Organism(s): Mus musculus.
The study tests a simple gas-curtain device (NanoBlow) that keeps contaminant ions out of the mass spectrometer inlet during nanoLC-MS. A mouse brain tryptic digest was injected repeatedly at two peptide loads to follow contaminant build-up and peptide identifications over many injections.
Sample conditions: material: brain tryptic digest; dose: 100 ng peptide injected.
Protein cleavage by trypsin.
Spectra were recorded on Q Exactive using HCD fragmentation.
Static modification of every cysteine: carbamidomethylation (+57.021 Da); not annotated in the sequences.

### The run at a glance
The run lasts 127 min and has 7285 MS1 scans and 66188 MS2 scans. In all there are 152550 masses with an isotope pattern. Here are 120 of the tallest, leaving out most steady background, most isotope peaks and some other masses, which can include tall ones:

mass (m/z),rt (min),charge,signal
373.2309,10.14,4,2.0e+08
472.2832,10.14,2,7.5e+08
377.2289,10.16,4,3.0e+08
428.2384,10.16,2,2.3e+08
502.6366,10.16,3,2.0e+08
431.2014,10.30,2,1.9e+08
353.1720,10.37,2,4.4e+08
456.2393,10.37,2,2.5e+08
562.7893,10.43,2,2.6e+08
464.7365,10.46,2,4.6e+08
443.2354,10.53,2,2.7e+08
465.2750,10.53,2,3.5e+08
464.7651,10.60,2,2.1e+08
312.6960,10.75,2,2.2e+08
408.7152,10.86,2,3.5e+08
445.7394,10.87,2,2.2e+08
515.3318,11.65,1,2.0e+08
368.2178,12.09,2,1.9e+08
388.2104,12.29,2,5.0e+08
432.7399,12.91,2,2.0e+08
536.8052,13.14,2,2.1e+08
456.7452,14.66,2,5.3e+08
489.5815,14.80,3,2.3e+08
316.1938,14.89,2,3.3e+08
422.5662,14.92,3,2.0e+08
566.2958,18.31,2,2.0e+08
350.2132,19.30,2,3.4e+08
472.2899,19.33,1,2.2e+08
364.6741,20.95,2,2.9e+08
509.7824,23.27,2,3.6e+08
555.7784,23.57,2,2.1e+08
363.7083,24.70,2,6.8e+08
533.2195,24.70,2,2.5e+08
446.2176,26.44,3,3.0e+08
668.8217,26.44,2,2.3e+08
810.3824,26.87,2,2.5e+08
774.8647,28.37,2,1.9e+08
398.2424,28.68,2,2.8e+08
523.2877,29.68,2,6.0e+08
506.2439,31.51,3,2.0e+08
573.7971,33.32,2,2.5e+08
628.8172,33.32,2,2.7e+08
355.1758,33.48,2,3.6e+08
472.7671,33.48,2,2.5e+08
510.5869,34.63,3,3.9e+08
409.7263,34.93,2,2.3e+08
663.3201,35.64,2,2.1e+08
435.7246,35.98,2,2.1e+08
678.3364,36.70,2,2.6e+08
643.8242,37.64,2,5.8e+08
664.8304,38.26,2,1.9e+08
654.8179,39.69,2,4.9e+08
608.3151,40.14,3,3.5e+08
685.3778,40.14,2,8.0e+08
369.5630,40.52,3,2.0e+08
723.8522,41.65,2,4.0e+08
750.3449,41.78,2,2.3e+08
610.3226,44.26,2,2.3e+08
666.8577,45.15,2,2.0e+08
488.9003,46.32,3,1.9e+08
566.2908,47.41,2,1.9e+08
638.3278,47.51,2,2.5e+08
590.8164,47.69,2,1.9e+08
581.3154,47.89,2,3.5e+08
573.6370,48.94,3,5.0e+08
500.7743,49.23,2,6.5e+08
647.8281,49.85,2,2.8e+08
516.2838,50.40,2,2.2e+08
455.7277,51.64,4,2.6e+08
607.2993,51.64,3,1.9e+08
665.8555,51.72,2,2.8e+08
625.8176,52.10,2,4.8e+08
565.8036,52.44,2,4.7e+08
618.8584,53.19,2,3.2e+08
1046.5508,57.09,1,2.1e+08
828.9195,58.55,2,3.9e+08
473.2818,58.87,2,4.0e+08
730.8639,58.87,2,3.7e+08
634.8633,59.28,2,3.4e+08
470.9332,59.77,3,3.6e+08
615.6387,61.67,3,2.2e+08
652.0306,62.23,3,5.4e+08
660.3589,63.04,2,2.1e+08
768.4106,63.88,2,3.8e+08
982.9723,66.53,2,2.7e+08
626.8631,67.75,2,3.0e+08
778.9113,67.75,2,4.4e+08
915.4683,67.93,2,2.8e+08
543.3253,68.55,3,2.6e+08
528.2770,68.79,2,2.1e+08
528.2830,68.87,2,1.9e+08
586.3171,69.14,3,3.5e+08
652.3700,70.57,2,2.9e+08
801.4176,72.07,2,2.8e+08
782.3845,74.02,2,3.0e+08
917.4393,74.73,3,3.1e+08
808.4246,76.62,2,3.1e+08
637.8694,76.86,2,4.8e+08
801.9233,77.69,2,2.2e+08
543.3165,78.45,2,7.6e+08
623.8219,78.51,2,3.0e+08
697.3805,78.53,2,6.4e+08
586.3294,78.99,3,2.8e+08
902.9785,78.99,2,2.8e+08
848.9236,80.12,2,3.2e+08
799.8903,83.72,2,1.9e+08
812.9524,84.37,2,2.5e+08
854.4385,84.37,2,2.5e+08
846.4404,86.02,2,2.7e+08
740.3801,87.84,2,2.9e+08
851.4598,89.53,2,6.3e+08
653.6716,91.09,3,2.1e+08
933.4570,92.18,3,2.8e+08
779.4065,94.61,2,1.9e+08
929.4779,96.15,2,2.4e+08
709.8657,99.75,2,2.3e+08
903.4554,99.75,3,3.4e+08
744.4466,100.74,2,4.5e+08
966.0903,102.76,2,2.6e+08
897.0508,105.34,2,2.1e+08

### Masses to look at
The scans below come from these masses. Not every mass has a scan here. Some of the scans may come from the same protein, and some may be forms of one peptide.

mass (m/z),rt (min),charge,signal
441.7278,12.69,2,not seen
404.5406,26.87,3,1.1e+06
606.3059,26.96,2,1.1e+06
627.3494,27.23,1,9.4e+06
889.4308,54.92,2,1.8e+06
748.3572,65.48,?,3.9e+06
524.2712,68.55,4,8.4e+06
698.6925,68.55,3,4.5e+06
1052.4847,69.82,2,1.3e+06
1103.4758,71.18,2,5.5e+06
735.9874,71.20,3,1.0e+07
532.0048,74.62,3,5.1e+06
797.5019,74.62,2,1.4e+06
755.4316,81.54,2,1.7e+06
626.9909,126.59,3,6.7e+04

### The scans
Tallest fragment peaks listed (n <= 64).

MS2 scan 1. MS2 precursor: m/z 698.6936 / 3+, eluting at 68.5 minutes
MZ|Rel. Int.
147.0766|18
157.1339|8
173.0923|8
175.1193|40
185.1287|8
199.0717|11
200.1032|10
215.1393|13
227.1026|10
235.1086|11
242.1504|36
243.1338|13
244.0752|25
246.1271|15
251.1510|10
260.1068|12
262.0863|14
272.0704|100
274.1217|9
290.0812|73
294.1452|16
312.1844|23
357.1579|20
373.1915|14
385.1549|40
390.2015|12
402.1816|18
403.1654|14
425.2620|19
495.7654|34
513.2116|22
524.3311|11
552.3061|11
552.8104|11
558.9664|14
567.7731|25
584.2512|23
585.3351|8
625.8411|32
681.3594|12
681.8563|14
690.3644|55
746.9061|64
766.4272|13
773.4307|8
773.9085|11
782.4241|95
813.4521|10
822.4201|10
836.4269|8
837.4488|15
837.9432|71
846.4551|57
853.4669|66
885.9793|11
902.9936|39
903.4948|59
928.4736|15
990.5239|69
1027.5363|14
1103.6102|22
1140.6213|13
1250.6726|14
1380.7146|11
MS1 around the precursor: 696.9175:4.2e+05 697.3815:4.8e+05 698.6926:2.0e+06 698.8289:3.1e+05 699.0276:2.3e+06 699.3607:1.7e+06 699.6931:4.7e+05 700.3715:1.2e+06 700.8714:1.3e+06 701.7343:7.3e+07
Ion assignments:
y1: 175.1193
y3: 425.2620
y4: 524.3311
y6: 766.4272
y7: 853.4669
y8: 990.5239
y8^2: 495.7654
y9: 1103.6102
y9^2: 552.3061
y10: 1250.6726
y10^2: 625.8411
y11^2: 690.3644
y12^2: 746.9061
y13^2: 782.4241
y14^2: 846.4551
y15^2: 902.9936
b2: 290.0812
b3: 403.1654
y11-H2O^2: 681.3594
y11-NH3^2: 681.8563
y13-NH3^2: 773.9085
y14-H2O^2: 837.4488
y14-NH3^2: 837.9432
b2-H2O: 272.0704
b3-H2O: 385.1549
b4-H2O: 513.2116
b5-H2O: 584.2512
a2: 262.0863
internal AL-CO: 157.1339
internal AL: 185.1287
internal QA: 200.1032
internal LE-CO: 215.1393
internal LQ: 242.1504
internal LE: 243.1338
internal CL-CO: 246.1271
internal LH: 251.1510
internal CL: 274.1217
internal LEF: 390.2015
internal CLQ: 402.1816
y9^2 13C: 552.8104
y15^2 13C: 903.4948
Rank 1: ECLQALEFLHSNQVIHR
Estimated probability: 99%
From: Serine/threonine-protein kinase PAK 1 (Pak1, O88643)

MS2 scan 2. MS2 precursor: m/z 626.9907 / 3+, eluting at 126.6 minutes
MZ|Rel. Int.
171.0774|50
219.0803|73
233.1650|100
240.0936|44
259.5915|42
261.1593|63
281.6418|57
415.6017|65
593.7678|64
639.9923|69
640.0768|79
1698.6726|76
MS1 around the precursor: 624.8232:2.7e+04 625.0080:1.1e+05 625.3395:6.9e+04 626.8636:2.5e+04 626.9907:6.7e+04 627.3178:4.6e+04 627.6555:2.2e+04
Ion assignments: -
Rank 1: no confident match

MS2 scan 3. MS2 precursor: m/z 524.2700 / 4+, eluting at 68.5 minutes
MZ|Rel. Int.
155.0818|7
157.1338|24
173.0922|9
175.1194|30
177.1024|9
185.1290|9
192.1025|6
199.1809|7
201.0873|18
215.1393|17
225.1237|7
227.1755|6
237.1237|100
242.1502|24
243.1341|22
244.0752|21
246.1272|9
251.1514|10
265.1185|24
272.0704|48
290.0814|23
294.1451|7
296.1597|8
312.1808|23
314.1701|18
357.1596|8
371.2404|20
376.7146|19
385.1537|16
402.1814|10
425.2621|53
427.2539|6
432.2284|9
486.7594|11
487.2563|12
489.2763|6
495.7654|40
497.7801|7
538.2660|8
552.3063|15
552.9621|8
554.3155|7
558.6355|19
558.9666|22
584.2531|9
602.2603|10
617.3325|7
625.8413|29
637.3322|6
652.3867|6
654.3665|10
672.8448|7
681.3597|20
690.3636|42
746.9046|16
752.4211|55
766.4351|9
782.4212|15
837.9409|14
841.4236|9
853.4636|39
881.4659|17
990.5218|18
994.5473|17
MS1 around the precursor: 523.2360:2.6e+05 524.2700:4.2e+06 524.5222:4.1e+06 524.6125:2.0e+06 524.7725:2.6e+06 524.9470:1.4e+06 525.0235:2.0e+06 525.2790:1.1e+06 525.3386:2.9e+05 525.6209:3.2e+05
The same neutral mass as scan 1, in a different charge state and at about the same time. Recurring here: that scan's y7, y8, y8^2, y9^2, y10^2, y11^2, y12^2 and y13^2.
Ion assignments:
y1: 175.1194
y2: 312.1808
y3: 425.2621
y5: 652.3867
y6: 766.4351
y7: 853.4636
y8: 990.5218
y8^2: 495.7654
y9^2: 552.3063
y10^2: 625.8413
y11^2: 690.3636
y12^2: 746.9046
y13^2: 782.4212
b2: 290.0814
b5: 602.2603
y8-H2O^2: 486.7594
y8-NH3^2: 487.2563
y10-NH3^2: 617.3325
y11-H2O^2: 681.3597
y14-NH3^2: 837.9409
b2-H2O: 272.0704
b3-H2O: 385.1537
b5-H2O: 584.2531
internal AL-CO: 157.1338
internal AL: 185.1290
internal LE-CO: 215.1393
internal LE-H2O: 225.1237
internal LQ: 242.1502
internal LE: 243.1341
internal LH: 251.1514
internal ALE-H2O: 296.1597
internal ALE: 314.1701
internal CLQ: 402.1814
Rank 1: ECLQALEFLHSNQVIHR
Estimated probability: 99%
From: Serine/threonine-protein kinase PAK 1 (Pak1, O88643)
Probably mixed in: TYAEILEPFHPVR (3+), giving b2 265.1185, y3 371.2404, y6 752.4211, y7 881.4659, y8 994.5473

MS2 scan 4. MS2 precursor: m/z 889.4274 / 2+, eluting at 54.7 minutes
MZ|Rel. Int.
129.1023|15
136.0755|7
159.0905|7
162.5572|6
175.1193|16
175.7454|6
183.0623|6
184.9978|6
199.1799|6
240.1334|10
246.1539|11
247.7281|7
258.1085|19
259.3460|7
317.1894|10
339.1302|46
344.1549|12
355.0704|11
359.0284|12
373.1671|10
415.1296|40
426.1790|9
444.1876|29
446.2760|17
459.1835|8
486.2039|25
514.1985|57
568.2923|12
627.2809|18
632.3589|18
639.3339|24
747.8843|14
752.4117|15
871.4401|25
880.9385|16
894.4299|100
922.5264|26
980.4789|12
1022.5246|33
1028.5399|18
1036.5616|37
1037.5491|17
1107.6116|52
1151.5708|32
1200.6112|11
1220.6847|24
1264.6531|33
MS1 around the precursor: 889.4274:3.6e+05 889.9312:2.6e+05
Ion assignments:
y1: 175.1193
y2: 246.1539
y8: 894.4299
y9: 1022.5246
y10: 1151.5708
y11: 1264.6531
y13^2: 747.8843
b4: 415.1296
b5: 514.1985
b6: 627.2809
a5: 486.2039
imm(Y): 136.0755
Rank 1: (-17.03)-QGDMVLEKPYSEATAR
Estimated probability: 99%
From: Mitochondrial inner membrane m-AAA protease component AFG3L2 (Afg3l2, Q8JZQ2)

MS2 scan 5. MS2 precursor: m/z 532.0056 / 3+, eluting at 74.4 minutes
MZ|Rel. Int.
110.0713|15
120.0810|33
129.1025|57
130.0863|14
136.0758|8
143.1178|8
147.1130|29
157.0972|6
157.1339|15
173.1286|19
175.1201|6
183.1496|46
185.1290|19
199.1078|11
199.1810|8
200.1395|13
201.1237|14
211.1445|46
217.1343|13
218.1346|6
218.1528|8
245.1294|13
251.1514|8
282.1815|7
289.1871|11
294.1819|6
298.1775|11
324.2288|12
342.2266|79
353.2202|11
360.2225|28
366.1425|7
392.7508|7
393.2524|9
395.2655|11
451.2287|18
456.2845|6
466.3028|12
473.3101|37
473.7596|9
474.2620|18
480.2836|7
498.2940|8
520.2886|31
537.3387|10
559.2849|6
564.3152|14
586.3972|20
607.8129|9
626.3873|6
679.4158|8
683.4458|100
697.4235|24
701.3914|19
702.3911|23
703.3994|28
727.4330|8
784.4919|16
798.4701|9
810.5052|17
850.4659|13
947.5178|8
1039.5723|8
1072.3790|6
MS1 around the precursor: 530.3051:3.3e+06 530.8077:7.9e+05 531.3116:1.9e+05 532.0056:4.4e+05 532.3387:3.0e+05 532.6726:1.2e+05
Ion assignments:
y1: 147.1130
y2: 218.1528
y3: 289.1871
y4: 360.2225
y5: 473.3101
y6: 586.3972
y7: 683.4458
y7^2: 342.2266
y8: 784.4919
y8^2: 392.7508
b2: 185.1290
b7: 697.4235
b8: 810.5052
b9^2: 456.2845
y1-H2O: 129.1025
y1-NH3: 130.0863
y2-H2O: 200.1395
y2-NH3: 201.1237
b4-NH3: 393.2524
b7-H2O: 679.4158
a2: 157.1339
internal PL-CO: 183.1496
internal TP: 199.1078
internal PL: 211.1445
internal PLS: 298.1775
internal PLI: 324.2288
internal PLIA: 395.2655
internal PLIAA: 466.3028
internal PLSSL: 498.2940
internal PLIAAA: 537.3387
Rank 1: IAKPLSSLTPLIAAAK
Estimated probability: 99%
From: a variant or close relative of Serine/threonine-protein kinase PAK 1 (Pak1, O88643)

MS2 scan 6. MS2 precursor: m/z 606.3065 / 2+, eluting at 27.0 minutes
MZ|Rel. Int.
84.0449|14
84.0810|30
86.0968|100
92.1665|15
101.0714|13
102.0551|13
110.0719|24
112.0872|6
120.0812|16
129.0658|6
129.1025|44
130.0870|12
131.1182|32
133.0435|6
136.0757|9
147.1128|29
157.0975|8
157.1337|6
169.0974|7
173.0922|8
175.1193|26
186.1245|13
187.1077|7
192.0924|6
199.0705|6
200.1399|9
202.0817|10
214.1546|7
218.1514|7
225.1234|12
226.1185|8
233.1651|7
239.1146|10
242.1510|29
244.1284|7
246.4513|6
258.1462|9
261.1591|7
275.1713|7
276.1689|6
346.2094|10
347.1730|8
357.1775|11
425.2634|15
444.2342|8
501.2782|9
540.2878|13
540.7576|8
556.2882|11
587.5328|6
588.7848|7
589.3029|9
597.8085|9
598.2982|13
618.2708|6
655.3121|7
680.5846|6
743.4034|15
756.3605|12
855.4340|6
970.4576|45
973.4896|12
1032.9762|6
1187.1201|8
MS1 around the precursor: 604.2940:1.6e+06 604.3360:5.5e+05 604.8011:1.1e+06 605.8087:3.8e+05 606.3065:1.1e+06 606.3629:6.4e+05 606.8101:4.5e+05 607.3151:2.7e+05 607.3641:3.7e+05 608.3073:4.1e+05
Ion assignments:
y1: 175.1193
y3: 425.2634
y4: 540.2878
y5: 655.3121
y6: 756.3605
y7: 855.4340
y8: 970.4576
b2: 242.1510
b3: 357.1775
y9-H2O^2: 540.7576
b2-NH3: 225.1234
a2: 214.1546
imm(Q-NH3): 84.0449
imm(L/I): 86.0968
imm(Q): 101.0714
imm(H): 110.0719
imm(R-NH3): 112.0872
Rank 1: LQDVTDDHIR
Estimated probability: 99%
From: Flavin reductase (NADPH) (Blvrb, Q923D2)

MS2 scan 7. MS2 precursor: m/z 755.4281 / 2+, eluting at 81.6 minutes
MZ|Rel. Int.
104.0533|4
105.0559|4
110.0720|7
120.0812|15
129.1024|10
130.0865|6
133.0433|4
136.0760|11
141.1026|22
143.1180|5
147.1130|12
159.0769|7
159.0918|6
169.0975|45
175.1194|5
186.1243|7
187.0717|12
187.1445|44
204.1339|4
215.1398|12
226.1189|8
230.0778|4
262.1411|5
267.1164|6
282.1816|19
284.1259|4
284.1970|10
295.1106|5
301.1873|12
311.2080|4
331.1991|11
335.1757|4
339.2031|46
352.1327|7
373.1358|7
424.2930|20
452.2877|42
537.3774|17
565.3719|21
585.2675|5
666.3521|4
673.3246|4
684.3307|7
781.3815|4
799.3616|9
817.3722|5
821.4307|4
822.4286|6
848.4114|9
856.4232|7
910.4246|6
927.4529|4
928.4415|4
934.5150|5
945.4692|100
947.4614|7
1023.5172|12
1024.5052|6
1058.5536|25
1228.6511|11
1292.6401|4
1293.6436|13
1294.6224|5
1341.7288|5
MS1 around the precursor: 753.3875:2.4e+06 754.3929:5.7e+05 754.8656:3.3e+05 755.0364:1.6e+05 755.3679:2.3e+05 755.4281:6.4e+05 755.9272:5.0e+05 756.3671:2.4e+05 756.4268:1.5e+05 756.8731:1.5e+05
Ion assignments:
y1: 147.1130
y2: 262.1411
y7: 848.4114
y8: 945.4692
y9: 1058.5536
y11: 1228.6511
b2: 169.0975
b3: 282.1816
b4: 339.2031
b5: 452.2877
b6: 565.3719
y1-H2O: 129.1024
y1-NH3: 130.0865
y8-H2O: 927.4529
y8-NH3: 928.4415
a2: 141.1026
a4: 311.2080
a5: 424.2930
a6: 537.3774
internal LGI: 284.1970
internal PPENF: 585.2675
imm(F): 120.0812
Rank 1: PALGILPPENFVDK
Estimated probability: 99%
From: 4-aminobutyrate aminotransferase, mitochondrial (Abat, P61922)

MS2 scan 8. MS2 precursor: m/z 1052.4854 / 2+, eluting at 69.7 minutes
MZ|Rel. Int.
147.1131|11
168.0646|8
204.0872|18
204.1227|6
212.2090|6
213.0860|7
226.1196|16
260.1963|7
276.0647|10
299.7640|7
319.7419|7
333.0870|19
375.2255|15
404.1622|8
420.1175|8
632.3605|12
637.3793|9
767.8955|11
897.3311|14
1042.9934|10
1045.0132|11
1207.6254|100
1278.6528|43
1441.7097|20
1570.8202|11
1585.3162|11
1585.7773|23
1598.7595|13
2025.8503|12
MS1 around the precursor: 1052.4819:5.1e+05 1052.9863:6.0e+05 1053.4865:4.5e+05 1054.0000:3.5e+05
Ion assignments:
y1: 147.1131
y2: 260.1963
y3: 375.2255
y6: 632.3605
y11: 1207.6254
y12: 1278.6528
y13: 1441.7097
y15: 1585.7773
b4: 404.1622
b9: 897.3311
b3-H2O: 226.1196
internal PD: 213.0860
internal CD: 276.0647
internal CDG: 333.0870
internal CDGS: 420.1175
Rank 1: GSVCDGSYAPDYSLSAVDLK
Estimated probability: 90%
From: Dual specificity calcium/calmodulin-dependent 3',5'-cyclic nucleotide phosphodiesterase 1A (Pde1a, Q61481)

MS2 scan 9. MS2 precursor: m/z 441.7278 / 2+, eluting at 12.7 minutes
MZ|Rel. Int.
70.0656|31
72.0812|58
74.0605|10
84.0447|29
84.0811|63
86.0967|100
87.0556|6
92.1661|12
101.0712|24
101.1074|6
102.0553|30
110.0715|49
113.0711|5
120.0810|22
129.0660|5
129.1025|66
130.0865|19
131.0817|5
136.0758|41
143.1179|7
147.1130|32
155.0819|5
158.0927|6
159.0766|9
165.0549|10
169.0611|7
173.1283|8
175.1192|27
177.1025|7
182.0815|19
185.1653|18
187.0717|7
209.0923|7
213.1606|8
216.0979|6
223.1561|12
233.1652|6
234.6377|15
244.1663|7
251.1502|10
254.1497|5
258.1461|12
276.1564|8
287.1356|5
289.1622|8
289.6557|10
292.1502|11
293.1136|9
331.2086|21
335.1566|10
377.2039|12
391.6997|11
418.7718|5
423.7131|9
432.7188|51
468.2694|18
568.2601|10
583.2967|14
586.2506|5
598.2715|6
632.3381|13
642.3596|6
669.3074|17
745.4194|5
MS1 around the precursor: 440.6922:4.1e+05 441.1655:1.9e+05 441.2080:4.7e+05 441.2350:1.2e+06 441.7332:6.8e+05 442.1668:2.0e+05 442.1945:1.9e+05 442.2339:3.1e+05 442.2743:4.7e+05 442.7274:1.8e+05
Ion assignments:
y1: 175.1192
y3: 331.2086
y4: 468.2694
y4^2: 234.6377
y5: 583.2967
y5^2: 292.1502
y7^2: 377.2039
b2: 187.0717
y1-NH3: 158.0927
b2-H2O: 169.0611
a1: 102.0553
a2: 159.0766
precursor-H2O^2: 432.7188
imm(V): 72.0812
imm(E-H2O): 84.0447
imm(L/I): 86.0967
imm(H): 110.0715
Rank 1: EGIDHGVR
Estimated probability: 99%
From: Isoform 4 of Mitochondrial adenyl nucleotide antiporter SLC25A25 (Slc25a25, A2ASZ8-4)

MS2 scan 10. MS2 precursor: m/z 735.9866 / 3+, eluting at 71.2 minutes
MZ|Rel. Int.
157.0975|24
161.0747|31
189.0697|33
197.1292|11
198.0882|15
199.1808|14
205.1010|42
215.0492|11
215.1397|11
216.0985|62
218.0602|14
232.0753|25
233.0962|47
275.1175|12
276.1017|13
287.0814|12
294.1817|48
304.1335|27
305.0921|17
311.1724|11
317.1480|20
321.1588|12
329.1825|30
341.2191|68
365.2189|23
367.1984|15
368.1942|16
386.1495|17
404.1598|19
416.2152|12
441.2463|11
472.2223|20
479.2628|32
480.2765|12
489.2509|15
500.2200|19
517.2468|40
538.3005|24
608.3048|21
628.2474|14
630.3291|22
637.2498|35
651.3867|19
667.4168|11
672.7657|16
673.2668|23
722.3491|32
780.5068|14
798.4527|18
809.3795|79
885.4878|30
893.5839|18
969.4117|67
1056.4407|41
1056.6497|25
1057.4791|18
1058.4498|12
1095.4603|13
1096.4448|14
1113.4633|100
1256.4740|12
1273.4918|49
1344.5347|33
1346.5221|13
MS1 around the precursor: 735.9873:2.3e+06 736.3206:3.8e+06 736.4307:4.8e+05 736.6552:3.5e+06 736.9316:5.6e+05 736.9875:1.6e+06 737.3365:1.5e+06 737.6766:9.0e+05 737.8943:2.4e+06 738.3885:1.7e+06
Ion assignments:
y2: 294.1817
y3: 365.2189
y4: 479.2628
y5: 608.3048
y6: 722.3491
y7: 809.3795
y8: 969.4117
y9: 1056.4407
y10: 1113.4633
y11: 1273.4918
y11^2: 637.2498
y12: 1344.5347
y12^2: 672.7657
b2: 189.0697
b3: 276.1017
b4: 404.1598
b5: 517.2468
b6: 630.3291
y10-H2O: 1095.4603
y10-NH3: 1096.4448
y11-NH3: 1256.4740
y11-H2O^2: 628.2474
b4-H2O: 386.1495
b5-NH3: 500.2200
a2: 161.0747
a5: 489.2509
internal IT-H2O: 197.1292
internal SQ-H2O: 198.0882
internal TM-CO: 205.1010
internal IT: 215.1397
internal SQ: 216.0985
internal CG: 218.0602
internal AC: 232.0753
internal TM: 233.0962
internal CGS-H2O: 287.0814
internal TMA: 304.1335
internal CGS: 305.0921
internal SQL-H2O: 311.1724
internal SQL: 329.1825
y12^2 13C: 673.2668
Rank 1: GMSQLITMACGSCSNENAFK
Estimated probability: 99%
From: 4-aminobutyrate aminotransferase, mitochondrial (Abat, P61922)
Probably mixed in: TSQVYLIVQVPPK (2+), giving b3 317.1480, y3 341.2191, b4 416.2152, y6 667.4168, y8 893.5839, y9 1056.6497

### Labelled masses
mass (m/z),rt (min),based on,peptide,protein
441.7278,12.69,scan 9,EGIDHGVR,Slc25a25
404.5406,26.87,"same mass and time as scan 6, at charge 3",LQDVTDDHIR,Blvrb
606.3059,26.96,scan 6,LQDVTDDHIR,Blvrb
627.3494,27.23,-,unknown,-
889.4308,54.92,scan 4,(-17.03)-QGDMVLEKPYSEATAR,Afg3l2
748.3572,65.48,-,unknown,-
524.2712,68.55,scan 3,ECLQALEFLHSNQVIHR,Pak1
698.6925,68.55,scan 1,ECLQALEFLHSNQVIHR,Pak1
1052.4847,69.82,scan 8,GSVCDGSYAPDYSLSAVDLK,Pde1a
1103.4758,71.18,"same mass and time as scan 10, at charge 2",GMSQLITMACGSCSNENAFK,Abat
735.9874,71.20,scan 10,GMSQLITMACGSCSNENAFK,Abat
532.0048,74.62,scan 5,IAKPLSSLTPLIAAAK,a variant or close relative of Pak1
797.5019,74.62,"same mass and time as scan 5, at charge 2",IAKPLSSLTPLIAAAK,a variant or close relative of Pak1
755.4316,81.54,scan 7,PALGILPPENFVDK,Abat
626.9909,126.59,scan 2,unknown,-

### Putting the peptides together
- Scans 1, 3 and 5: 2 peptides of Serine/threonine-protein kinase PAK 1 (Pak1, O88643) or of its close relatives.
- Scans 7 and 10: 2 peptides of 4-aminobutyrate aminotransferase, mitochondrial (Abat, P61922). These scans cover residues 129-142 and 154-173 of its 500 residues.